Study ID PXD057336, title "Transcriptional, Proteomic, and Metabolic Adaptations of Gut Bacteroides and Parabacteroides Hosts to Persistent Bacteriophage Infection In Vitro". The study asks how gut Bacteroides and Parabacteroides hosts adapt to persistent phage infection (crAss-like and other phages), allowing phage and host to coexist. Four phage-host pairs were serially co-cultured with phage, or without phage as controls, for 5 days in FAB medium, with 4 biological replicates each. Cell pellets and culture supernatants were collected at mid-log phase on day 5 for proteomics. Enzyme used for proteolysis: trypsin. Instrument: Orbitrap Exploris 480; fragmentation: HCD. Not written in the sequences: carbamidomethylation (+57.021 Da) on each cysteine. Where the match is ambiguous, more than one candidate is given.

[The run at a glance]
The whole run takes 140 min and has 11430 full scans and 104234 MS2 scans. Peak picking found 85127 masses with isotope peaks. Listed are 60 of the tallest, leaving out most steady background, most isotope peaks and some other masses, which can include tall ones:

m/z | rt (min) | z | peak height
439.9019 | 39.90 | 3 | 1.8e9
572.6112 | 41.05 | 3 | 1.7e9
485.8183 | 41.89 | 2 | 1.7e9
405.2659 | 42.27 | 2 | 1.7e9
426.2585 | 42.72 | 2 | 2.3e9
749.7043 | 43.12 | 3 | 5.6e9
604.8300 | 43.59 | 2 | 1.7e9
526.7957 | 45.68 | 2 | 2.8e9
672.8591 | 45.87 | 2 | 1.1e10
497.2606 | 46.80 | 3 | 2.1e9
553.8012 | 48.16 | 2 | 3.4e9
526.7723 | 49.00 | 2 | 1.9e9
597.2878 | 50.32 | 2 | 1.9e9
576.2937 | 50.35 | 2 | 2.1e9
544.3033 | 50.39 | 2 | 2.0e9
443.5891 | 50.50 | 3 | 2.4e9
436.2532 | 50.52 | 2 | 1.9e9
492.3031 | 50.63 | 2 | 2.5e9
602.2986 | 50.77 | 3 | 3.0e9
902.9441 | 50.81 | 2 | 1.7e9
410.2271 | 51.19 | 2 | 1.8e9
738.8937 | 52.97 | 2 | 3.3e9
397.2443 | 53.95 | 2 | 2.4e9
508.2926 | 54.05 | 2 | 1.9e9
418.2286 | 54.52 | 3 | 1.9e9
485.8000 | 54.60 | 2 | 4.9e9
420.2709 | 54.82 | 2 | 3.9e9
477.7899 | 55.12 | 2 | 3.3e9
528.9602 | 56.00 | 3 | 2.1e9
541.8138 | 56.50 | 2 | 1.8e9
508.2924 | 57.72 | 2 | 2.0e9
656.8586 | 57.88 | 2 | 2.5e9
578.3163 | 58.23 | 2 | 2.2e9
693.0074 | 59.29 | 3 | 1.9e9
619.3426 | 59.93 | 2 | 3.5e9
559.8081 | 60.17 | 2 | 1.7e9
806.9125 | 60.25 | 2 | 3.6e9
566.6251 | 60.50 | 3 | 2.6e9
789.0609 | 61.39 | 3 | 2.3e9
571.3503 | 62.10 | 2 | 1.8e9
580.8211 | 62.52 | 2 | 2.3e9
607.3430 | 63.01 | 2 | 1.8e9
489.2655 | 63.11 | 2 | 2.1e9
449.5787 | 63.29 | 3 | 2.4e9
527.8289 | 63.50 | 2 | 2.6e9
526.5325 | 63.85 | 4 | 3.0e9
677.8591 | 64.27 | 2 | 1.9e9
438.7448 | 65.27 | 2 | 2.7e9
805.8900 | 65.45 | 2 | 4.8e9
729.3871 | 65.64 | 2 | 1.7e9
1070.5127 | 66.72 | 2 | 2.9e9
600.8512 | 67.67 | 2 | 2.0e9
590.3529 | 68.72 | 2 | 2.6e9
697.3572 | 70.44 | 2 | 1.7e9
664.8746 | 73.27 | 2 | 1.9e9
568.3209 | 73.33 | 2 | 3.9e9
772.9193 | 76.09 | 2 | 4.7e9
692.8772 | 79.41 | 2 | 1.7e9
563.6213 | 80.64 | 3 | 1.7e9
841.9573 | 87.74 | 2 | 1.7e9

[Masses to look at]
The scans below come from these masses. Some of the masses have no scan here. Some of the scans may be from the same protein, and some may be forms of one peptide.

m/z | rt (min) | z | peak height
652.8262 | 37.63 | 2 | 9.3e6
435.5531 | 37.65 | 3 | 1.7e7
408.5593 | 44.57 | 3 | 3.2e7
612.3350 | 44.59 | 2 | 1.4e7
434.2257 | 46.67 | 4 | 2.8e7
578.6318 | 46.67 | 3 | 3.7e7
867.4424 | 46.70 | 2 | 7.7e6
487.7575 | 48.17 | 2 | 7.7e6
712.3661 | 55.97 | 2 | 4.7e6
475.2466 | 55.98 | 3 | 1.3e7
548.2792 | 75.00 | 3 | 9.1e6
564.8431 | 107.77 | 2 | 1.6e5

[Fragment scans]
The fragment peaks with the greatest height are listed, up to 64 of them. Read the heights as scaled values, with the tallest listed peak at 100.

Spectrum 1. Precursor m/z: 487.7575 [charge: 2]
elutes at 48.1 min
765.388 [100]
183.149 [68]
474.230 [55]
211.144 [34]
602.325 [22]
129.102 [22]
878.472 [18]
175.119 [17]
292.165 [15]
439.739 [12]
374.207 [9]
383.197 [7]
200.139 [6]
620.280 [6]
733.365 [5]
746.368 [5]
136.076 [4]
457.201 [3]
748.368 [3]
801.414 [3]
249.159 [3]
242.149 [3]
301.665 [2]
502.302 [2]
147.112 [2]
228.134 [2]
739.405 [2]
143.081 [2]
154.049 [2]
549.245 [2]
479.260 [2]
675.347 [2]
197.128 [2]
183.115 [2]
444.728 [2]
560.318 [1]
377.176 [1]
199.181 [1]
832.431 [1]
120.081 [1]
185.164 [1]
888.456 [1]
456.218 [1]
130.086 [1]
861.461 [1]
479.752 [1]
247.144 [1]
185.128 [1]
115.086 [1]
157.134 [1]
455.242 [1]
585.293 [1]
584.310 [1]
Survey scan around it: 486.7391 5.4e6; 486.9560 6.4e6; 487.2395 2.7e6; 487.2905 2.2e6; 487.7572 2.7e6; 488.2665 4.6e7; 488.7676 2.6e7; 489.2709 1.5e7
Peak labels: 175.119 -> y1 +R, 549.245 -> y4 +EMN, 620.280 -> y5 +A, 733.365 -> y6 +L, 832.431 -> y7 +V, 143.081 -> b2 +AA, 242.149 -> b3 +V, 115.086 -> a2
Peptide: AAVLAEMNR
Confidence in the match: 90%
Protein: Tetratricopeptide repeat protein (DWZ95_13480, A0A415N7L6, Bacteroides intestinalis)

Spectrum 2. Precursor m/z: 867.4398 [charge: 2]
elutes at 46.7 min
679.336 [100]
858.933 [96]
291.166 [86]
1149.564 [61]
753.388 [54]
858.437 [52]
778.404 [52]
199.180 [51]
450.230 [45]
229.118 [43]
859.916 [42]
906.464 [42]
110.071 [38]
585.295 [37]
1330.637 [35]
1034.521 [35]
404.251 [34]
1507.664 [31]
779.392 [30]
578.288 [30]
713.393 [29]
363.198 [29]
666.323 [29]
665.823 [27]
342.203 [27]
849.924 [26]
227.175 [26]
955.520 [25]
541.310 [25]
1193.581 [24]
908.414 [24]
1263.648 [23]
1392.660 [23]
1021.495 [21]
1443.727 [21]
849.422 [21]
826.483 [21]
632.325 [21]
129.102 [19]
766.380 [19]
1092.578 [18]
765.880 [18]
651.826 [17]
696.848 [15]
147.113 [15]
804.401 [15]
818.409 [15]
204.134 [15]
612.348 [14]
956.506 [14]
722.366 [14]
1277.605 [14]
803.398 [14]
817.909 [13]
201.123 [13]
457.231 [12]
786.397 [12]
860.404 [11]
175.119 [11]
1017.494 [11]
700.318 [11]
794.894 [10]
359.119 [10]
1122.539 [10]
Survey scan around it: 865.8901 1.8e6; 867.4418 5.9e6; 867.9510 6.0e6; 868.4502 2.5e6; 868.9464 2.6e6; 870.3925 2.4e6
Peak labels: 147.113 -> y1 +K, 204.134 -> y2 +G, 291.166 -> y3 +S, 404.251 -> y4 +I, 541.310 -> y5 +H, 612.348 -> y6 +A, 713.393 -> y7 +T, 826.483 -> y8 +I, 955.520 -> y9 +E, 1092.578 -> y10 +H, 1263.648 -> y12 +NG, 632.325 -> y12^2+, 696.848 -> y13^2+ +E, 753.388 -> y14^2+ +L, 817.909 -> y15^2+ +E, 229.118 -> b2 +VE, 342.203 -> b3 +L, 908.414 -> b8, 1021.495 -> b9 +I, 1122.539 -> b10 +T, 1193.581 -> b11 +A, 1330.637 -> b12 +H, 665.823 -> b12^2+, 1443.727 -> b13 +I, 722.366 -> b13^2+, 765.880 -> b14^2+ +S, 129.102 -> y1-18, 201.123 -> a2, 858.437 -> precursor-18^2+, 858.933 -> precursor-17^2+, 110.071 -> immonium H, 666.323 -> b12^2+ isotope, 766.380 -> b14^2+ isotope, 818.409 -> y15^2+ isotope
Peptide: VELENGHEITAHISGK
Confidence in the match: 90%
Protein: Translation initiation factor IF-1 (infA, Q8A498, Bacteroides thetaiotaomicron)

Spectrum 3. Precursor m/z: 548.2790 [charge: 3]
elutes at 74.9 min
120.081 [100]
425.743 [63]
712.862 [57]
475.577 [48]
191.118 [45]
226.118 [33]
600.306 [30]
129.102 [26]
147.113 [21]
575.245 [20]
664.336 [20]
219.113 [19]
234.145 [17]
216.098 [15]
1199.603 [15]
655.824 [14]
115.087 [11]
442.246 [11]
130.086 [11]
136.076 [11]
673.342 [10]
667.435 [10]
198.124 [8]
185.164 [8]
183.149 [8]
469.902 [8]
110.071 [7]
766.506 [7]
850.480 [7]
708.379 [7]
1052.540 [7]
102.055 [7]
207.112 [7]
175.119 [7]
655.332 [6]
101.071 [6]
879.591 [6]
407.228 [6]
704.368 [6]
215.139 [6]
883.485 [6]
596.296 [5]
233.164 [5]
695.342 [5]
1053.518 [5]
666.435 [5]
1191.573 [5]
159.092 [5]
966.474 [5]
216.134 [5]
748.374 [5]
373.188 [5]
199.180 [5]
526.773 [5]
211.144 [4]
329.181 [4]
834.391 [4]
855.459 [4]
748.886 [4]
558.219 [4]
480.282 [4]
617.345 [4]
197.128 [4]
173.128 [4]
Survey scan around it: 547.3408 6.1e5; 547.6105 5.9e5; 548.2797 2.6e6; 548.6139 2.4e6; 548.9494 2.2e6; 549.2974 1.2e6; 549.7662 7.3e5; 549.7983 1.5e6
Peak labels: 147.113 -> y1 +K, 234.145 -> y2 +S, 480.282 -> y4 +FV, 850.480 -> y7 +VRD, 425.743 -> y7^2+, 1052.540 -> y9 +SD, 526.773 -> y9^2+, 1199.603 -> y10 +F, 600.306 -> y10^2+, 664.336 -> y11^2+ +Q, 712.862 -> y12^2+ +P, 475.577 -> y12^3+, 748.374 -> y13^2+ +A, 219.113 -> b2 +FA, 129.102 -> y1-18, 130.086 -> y1-17, 216.134 -> y2-18, 655.332 -> y11-18^2+, 191.118 -> a2, 198.124 -> int PQ-28, 226.118 -> int PQ, 373.188 -> int PQF, 575.245 -> int PQFSD, 101.071 -> immonium Q, 120.081 -> immonium F
Peptide: FAPQFSDVRDFVSK
Confidence in the match: 99%
Protein: Bifunctional metallophosphatase/5'-nucleotidase (DWZ95_10530, A0A415N9E5, Bacteroides intestinalis)

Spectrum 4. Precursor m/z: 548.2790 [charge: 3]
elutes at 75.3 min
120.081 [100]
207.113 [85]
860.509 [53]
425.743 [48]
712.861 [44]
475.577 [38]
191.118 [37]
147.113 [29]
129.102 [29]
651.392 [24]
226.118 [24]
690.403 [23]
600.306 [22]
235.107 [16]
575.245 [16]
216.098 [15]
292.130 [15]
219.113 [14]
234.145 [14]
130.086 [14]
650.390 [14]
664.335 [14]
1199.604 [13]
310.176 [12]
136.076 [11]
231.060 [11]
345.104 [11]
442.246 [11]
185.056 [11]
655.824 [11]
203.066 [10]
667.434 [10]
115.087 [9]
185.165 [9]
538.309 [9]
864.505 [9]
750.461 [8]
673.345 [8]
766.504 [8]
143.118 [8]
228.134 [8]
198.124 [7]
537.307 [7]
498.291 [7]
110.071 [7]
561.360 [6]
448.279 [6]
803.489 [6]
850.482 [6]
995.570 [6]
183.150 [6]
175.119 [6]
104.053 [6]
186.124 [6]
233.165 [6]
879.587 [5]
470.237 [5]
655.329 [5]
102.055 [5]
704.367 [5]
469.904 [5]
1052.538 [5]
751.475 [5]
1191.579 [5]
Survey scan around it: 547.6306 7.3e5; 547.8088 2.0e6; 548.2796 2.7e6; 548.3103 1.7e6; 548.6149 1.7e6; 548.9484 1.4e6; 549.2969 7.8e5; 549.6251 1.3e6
Same precursor as scan 3 and at about the same time. Recurring here: scan 3's y7, y7^2+, y9, y10, y10^2+, y11^2+, y12^2+ and y12^3+.
Peak labels: 147.113 -> y1 +K, 234.145 -> y2 +S, 850.482 -> y7, 425.743 -> y7^2+, 1052.538 -> y9 +SD, 1199.604 -> y10 +F, 600.306 -> y10^2+, 664.335 -> y11^2+ +Q, 712.861 -> y12^2+ +P, 475.577 -> y12^3+, 219.113 -> b2 +FA, 129.102 -> y1-18, 130.086 -> y1-17, 655.329 -> y11-18^2+, 191.118 -> a2, 575.245 -> int PQFSD, 120.081 -> immonium F
Peptide: FAPQFSDVRDFVSK
Confidence in the match: 99%
Protein: Bifunctional metallophosphatase/5'-nucleotidase (DWZ95_10530, A0A415N9E5, Bacteroides intestinalis)
Probably mixed in: SFGIEISTIK, charge 2, m/z 547.81; its peaks: 235.107 -> b2, 292.130 -> b3, 448.279 -> y4, 561.360 -> y5, 690.403 -> y6, 803.489 -> y7, 860.509 -> y8

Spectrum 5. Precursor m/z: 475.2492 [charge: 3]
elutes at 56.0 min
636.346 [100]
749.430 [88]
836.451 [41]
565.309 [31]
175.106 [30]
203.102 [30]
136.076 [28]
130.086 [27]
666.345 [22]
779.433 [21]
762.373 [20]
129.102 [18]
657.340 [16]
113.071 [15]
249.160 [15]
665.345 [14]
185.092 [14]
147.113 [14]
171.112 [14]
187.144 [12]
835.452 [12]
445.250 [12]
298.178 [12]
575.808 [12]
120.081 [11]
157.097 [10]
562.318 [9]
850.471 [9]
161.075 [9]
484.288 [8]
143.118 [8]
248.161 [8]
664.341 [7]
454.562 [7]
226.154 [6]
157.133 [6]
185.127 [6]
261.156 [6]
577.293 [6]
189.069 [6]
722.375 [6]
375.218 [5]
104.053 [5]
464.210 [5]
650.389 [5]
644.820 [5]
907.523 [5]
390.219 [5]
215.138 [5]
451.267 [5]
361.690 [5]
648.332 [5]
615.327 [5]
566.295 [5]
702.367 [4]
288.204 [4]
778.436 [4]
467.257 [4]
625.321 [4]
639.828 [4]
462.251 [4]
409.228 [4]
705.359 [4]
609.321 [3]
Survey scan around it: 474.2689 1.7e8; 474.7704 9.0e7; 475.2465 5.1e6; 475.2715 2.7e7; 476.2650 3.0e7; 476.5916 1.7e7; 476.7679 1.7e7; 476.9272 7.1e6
Peak labels: 147.113 -> y1 +K, 462.251 -> y4 +DLS, 625.321 -> y5 +Y, 722.375 -> y6 +P, 361.690 -> y6^2+, 484.288 -> b4, 615.327 -> b5 +M, 702.367 -> b6 +S, 129.102 -> y1-18, 130.086 -> y1-17, 120.081 -> b2-17^2+, 467.257 -> b4-17, 104.053 -> immonium M, 136.076 -> immonium Y
Peptide: VRVEMSPYDLSK
Confidence in the match: 90%
Protein: Translation initiation factor IF-1 (infA, Q8A498, Bacteroides thetaiotaomicron)

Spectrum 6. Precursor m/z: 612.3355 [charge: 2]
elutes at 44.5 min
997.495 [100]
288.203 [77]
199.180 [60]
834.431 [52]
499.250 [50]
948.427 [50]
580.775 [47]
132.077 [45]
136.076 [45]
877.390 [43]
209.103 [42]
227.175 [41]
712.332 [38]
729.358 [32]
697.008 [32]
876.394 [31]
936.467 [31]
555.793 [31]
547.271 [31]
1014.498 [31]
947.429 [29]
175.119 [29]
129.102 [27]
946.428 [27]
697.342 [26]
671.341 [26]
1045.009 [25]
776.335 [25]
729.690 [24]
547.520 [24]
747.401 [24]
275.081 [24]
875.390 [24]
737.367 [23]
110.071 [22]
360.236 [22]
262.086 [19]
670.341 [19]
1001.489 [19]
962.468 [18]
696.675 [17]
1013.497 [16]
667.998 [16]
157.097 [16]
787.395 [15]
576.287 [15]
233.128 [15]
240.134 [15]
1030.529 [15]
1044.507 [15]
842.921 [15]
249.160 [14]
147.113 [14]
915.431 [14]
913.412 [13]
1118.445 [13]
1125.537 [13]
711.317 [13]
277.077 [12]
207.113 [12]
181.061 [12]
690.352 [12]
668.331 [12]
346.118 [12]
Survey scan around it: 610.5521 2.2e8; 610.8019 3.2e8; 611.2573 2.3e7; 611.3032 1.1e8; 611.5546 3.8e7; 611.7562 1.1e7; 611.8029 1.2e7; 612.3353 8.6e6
Peak labels: 175.119 -> y1 +R, 288.203 -> y2 +L, 747.401 -> y6, 834.431 -> y7 +S, 997.495 -> y8 +Y, 499.250 -> y8^2+, 555.793 -> y9^2+ +L, 227.175 -> b2 +IL, 936.467 -> b8, 199.180 -> a2, 136.076 -> immonium Y
Peptide: ILYSTDKDLR
Confidence in the match: 99%
Protein: Bifunctional metallophosphatase/5'-nucleotidase (DWZ95_10530, A0A415N9E5, Bacteroides intestinalis)

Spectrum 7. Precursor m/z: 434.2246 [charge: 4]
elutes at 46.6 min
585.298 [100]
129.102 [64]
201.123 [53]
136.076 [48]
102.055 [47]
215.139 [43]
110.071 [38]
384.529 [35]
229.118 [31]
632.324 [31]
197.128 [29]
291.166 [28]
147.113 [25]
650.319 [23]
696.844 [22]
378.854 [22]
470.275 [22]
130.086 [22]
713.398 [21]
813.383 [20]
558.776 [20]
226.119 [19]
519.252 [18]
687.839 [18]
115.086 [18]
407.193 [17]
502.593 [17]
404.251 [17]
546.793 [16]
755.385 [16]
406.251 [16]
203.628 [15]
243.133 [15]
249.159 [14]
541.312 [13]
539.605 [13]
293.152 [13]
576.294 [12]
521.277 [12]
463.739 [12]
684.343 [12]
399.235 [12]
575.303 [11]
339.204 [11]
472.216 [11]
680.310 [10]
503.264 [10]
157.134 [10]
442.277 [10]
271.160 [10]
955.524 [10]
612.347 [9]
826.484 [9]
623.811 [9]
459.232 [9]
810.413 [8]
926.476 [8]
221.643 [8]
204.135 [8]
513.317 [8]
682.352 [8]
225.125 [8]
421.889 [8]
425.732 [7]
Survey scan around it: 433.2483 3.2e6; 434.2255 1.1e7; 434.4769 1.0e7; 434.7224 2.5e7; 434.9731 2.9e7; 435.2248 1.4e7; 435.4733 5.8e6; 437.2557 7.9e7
The same neutral mass as scan 2, at another charge and at about the same time. Shared peaks include scan 2's y4, y5, y6, y7, y8, y9, y12^2+ and y13^2+.
Peak labels: 147.113 -> y1 +K, 204.135 -> y2 +G, 291.166 -> y3 +S, 404.251 -> y4 +I, 541.312 -> y5 +H, 271.160 -> y5^2+, 612.347 -> y6 +A, 713.398 -> y7 +T, 826.484 -> y8 +I, 955.524 -> y9 +E, 546.793 -> y10^2+ +H, 575.303 -> y11^2+ +G, 632.324 -> y12^2+ +N, 421.889 -> y12^3+, 696.844 -> y13^2+ +E, 502.593 -> y14^3+ +L, 229.118 -> b2 +VE, 585.298 -> b5 +LEN, 129.102 -> y1-18, 130.086 -> y1-17, 623.811 -> y12-17^2+, 687.839 -> y13-18^2+, 201.123 -> a2, 197.128 -> int IT-18, 215.139 -> int IT, 225.125 -> int EL-18, 243.133 -> int EL, 102.055 -> immonium E, 110.071 -> immonium H
Peptide: VELENGHEITAHISGK
Confidence in the match: 99%
Protein: Translation initiation factor IF-1 (infA, Q8A498, Bacteroides thetaiotaomicron)

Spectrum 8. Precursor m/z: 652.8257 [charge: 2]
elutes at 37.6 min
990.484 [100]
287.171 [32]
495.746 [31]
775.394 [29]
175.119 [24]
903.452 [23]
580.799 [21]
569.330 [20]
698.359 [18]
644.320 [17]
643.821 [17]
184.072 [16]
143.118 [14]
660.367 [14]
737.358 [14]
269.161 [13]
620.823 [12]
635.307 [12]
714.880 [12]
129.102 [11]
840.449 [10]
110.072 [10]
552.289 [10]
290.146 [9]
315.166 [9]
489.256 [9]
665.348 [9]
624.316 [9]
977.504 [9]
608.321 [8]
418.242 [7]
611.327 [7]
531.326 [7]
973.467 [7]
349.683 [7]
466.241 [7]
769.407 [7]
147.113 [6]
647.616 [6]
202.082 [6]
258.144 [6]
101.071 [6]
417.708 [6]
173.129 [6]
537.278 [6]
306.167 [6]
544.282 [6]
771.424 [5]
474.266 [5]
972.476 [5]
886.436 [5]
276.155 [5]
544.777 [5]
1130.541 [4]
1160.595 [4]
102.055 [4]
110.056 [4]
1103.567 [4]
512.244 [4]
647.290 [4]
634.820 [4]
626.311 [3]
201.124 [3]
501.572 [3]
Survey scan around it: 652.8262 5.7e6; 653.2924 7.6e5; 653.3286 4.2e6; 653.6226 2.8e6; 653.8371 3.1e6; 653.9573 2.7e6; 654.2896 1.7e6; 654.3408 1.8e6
Peak labels: 175.119 -> y1 +R, 290.146 -> y2 +D, 418.242 -> y3 +K, 531.326 -> y4 +L, 660.367 -> y5 +E, 775.394 -> y6 +D, 903.452 -> y7 +Q, 990.484 -> y8 +S, 495.746 -> y8^2+, 1103.567 -> y9 +I, 552.289 -> y9^2+, 1160.595 -> y10 +G, 580.799 -> y10^2+, 624.316 -> y11^2+ +S, 202.082 -> b3 +GSG, 315.166 -> b4 +I, 1130.541 -> b11, 972.476 -> y8-18, 973.467 -> y8-17, 184.072 -> b3-18, 512.244 -> b6-18, 287.171 -> a4, 643.821 -> precursor-18^2+, 173.129 -> int IS-28, 201.124 -> int IS, 258.144 -> int SGI, 101.071 -> immonium Q, 102.055 -> immonium E, 644.320 -> precursor-18^2+ isotope
Peptide: GSGISQDELKDR
Confidence in the match: 99%
Protein: Bifunctional metallophosphatase/5'-nucleotidase (DWZ95_10530, A0A415N9E5, Bacteroides intestinalis)

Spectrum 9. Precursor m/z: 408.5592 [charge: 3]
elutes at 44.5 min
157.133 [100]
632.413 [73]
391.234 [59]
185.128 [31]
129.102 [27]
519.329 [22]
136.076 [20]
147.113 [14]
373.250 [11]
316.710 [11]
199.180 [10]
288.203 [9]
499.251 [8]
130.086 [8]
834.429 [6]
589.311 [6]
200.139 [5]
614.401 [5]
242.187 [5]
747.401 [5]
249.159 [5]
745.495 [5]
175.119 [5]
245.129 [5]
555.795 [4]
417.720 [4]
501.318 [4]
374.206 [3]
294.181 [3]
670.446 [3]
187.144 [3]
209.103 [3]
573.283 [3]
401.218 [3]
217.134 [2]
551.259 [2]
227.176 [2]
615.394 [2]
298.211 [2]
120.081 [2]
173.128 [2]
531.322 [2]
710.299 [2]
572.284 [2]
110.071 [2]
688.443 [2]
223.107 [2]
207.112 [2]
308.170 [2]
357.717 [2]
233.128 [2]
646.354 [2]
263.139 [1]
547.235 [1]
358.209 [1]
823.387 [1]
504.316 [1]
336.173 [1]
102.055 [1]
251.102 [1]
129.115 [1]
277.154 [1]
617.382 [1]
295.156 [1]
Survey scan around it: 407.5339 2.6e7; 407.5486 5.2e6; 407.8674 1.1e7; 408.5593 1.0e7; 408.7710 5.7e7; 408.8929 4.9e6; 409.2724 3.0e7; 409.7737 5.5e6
Same neutral mass as scan 6, at another charge and at about the same time. Recurring here: that scan's b2, y1, y2, y6, y7, y8^2+ and y9^2+.
Peak labels: 175.119 -> y1 +R, 288.203 -> y2 +L, 531.322 -> y4 +KD, 646.354 -> y5 +D, 747.401 -> y6 +T, 374.206 -> y6^2+, 834.429 -> y7 +S, 417.720 -> y7^2+, 499.251 -> y8^2+ +Y, 555.795 -> y9^2+ +L, 227.176 -> b2 +IL, 199.180 -> a2, 129.115 -> immonium R, 136.076 -> immonium Y
Peptide: ILYSTDKDLR
Confidence in the match: 90%
Protein: Bifunctional metallophosphatase/5'-nucleotidase (DWZ95_10530, A0A415N9E5, Bacteroides intestinalis)
Probably mixed in: AIIKPFK, charge 2, m/z 408.77; its peaks: 147.113 -> y1, 185.128 -> b2, 294.181 -> y2, 298.211 -> b3, 391.234 -> y3, 519.329 -> y4, 632.413 -> y5, 745.495 -> y6

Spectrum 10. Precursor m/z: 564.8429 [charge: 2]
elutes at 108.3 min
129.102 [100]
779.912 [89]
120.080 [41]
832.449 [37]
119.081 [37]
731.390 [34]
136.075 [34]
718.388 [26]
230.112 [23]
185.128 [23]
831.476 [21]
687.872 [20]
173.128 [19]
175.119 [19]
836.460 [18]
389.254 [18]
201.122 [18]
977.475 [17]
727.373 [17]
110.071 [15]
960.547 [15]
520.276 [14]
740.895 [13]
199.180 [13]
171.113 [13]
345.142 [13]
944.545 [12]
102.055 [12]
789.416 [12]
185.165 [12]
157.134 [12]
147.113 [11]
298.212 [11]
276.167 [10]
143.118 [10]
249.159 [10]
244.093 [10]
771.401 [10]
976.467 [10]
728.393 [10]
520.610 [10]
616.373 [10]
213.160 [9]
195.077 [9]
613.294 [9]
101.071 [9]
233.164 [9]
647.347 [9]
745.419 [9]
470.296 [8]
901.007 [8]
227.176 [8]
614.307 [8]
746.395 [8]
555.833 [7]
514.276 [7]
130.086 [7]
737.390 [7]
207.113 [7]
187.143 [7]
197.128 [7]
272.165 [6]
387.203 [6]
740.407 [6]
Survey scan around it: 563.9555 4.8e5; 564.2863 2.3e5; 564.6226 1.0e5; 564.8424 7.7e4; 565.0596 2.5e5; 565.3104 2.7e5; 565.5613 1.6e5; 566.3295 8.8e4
Peak labels: 175.119 -> y1 +R, 647.347 -> y5, 718.388 -> y6 +A, 831.476 -> y7 +L, 944.545 -> y8 +L, 185.128 -> b2 +LA, 298.212 -> b3 +L, 157.134 -> a2, 555.833 -> precursor-18^2+, 120.080 -> immonium F
Peptide: LALLADFLPR
Confidence in the match: 99%
Protein: Tetratricopeptide repeat protein (DWZ95_13480, A0A415N7L6, Bacteroides intestinalis)

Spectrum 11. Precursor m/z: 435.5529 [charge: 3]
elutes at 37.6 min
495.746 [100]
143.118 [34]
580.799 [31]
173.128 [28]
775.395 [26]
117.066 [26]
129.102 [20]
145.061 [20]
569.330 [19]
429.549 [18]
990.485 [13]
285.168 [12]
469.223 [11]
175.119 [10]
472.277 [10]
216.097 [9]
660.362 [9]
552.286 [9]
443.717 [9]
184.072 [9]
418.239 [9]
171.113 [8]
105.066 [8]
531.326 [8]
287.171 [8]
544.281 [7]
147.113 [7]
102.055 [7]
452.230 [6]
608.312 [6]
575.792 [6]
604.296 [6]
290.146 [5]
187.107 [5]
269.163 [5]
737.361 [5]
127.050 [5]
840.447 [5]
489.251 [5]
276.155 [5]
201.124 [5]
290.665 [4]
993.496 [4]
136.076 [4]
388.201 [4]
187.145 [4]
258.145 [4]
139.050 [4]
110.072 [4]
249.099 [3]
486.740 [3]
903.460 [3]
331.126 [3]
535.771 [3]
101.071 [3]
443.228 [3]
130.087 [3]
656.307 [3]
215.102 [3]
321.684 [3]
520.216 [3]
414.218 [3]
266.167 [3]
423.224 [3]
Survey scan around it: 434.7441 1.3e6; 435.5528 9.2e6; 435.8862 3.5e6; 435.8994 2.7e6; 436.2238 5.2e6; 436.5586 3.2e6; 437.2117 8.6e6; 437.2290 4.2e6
Same neutral mass as scan 8, at another charge and at about the same time. Recurring here: scan 8's y4, y5, y6, y7, y8, y8^2+, y9^2+ and y10^2+.
Peak labels: 175.119 -> y1 +R, 290.146 -> y2 +D, 418.239 -> y3 +K, 531.326 -> y4 +L, 266.167 -> y4^2+, 660.362 -> y5 +E, 775.395 -> y6 +D, 388.201 -> y6^2+, 903.460 -> y7 +Q, 452.230 -> y7^2+, 990.485 -> y8 +S, 495.746 -> y8^2+, 552.286 -> y9^2+ +I, 580.799 -> y10^2+ +G, 145.061 -> b2 +GS, 321.684 -> y5-18^2+, 443.228 -> y7-18^2+, 443.717 -> y7-17^2+, 486.740 -> y8-18^2+, 127.050 -> b2-18, 184.072 -> b3-18, 117.066 -> a2, 429.549 -> precursor-18^3+, 143.118 -> int GI-28, 171.113 -> int GI, 173.128 -> int IS-28, 201.124 -> int IS, 216.097 -> int SQ, 258.145 -> int SGI, 331.126 -> int SQD, 101.071 -> immonium Q, 102.055 -> immonium E
Peptide: GSGISQDELKDR
Confidence in the match: 99%
Protein: Bifunctional metallophosphatase/5'-nucleotidase (DWZ95_10530, A0A415N9E5, Bacteroides intestinalis)

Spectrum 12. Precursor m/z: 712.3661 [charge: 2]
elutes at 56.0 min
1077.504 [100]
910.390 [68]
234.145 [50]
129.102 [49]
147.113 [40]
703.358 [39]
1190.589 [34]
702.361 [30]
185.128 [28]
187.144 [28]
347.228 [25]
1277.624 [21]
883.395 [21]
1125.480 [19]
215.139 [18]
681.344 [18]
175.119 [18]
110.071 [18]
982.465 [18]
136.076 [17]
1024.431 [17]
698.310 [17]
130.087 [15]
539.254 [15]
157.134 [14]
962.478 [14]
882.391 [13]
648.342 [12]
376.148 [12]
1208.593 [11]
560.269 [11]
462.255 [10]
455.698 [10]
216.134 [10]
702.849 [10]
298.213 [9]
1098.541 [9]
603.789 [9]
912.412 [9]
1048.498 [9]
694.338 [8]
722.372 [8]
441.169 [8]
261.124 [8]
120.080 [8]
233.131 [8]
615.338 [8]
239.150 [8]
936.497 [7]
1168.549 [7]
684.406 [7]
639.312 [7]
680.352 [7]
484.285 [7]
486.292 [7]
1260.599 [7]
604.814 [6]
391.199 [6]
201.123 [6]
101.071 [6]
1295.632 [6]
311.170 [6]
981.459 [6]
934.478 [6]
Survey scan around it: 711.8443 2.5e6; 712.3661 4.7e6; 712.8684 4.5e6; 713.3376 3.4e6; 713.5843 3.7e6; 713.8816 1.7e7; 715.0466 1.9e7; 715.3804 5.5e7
The same neutral mass as scan 5, in a different charge state and at about the same time. The peaks in common include scan 5's b4, b6, y1, y4 and y6.
Peak labels: 147.113 -> y1 +K, 234.145 -> y2 +S, 347.228 -> y3 +L, 462.255 -> y4 +D, 722.372 -> y6 +PY, 1168.549 -> y10, 484.285 -> b4, 702.361 -> b6 +MS, 962.478 -> b8 +PY, 1077.504 -> b9 +D, 539.254 -> b9^2+, 1190.589 -> b10 +L, 1277.624 -> b11 +S, 639.312 -> b11^2+, 129.102 -> y1-18, 130.087 -> y1-17, 216.134 -> y2-18, 239.150 -> b2-17, 391.199 -> b7-18^2+, 1260.599 -> b11-17, 934.478 -> a8, 703.358 -> precursor-18^2+, 201.123 -> int LS, 233.131 -> int PY-28, 261.124 -> int PY, 376.148 -> int PYD, 136.076 -> immonium Y
Peptide: VRVEMSPYDLSK
Confidence in the match: 99%
Protein: Translation initiation factor IF-1 (infA, Q8A498, Bacteroides thetaiotaomicron)
Probably mixed in: ALLTNPDGSYTDR, charge 2, m/z 711.85; its peaks: 175.119 -> y1, 185.128 -> b2, 298.213 -> b3, 698.310 -> y6, 910.390 -> y8, 1024.431 -> y9, 1125.480 -> y10

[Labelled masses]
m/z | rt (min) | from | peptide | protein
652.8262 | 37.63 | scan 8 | GSGISQDELKDR | Bifunctional metallophosphatase/5'-nucleotidase (A0A415N9E5)
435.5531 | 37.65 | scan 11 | GSGISQDELKDR | Bifunctional metallophosphatase/5'-nucleotidase (A0A415N9E5)
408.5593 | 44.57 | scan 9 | ILYSTDKDLR | Bifunctional metallophosphatase/5'-nucleotidase (A0A415N9E5)
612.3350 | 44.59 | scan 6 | ILYSTDKDLR | Bifunctional metallophosphatase/5'-nucleotidase (A0A415N9E5)
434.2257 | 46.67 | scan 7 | VELENGHEITAHISGK | infA
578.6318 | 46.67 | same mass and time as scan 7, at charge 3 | VELENGHEITAHISGK | infA
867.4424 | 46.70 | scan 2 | VELENGHEITAHISGK | infA
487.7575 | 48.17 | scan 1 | AAVLAEMNR | Tetratricopeptide repeat protein (A0A415N7L6)
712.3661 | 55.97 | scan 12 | VRVEMSPYDLSK | infA
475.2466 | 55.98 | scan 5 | VRVEMSPYDLSK | infA
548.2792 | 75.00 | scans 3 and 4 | FAPQFSDVRDFVSK | Bifunctional metallophosphatase/5'-nucleotidase (A0A415N9E5)
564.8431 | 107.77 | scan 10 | LALLADFLPR | Tetratricopeptide repeat protein (A0A415N7L6)

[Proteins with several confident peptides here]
- Scans 1 and 10: 2 peptides of Tetratricopeptide repeat protein (DWZ95_13480, A0A415N7L6, Bacteroides intestinalis). These scans cover residues 346-354 and 472-481 of its 712 residues.
- Scans 2, 5, 7 and 12: 2 peptides of Translation initiation factor IF-1 (infA, Q8A498, Bacteroides thetaiotaomicron). These scans cover residues 24-39 and 53-64 of its 72 residues.
- Scans 3, 4, 6, 8, 9 and 11: 3 peptides of Bifunctional metallophosphatase/5'-nucleotidase (DWZ95_10530, A0A415N9E5, Bacteroides intestinalis). These scans cover residues 320-333 and 514-535 of its 581 residues.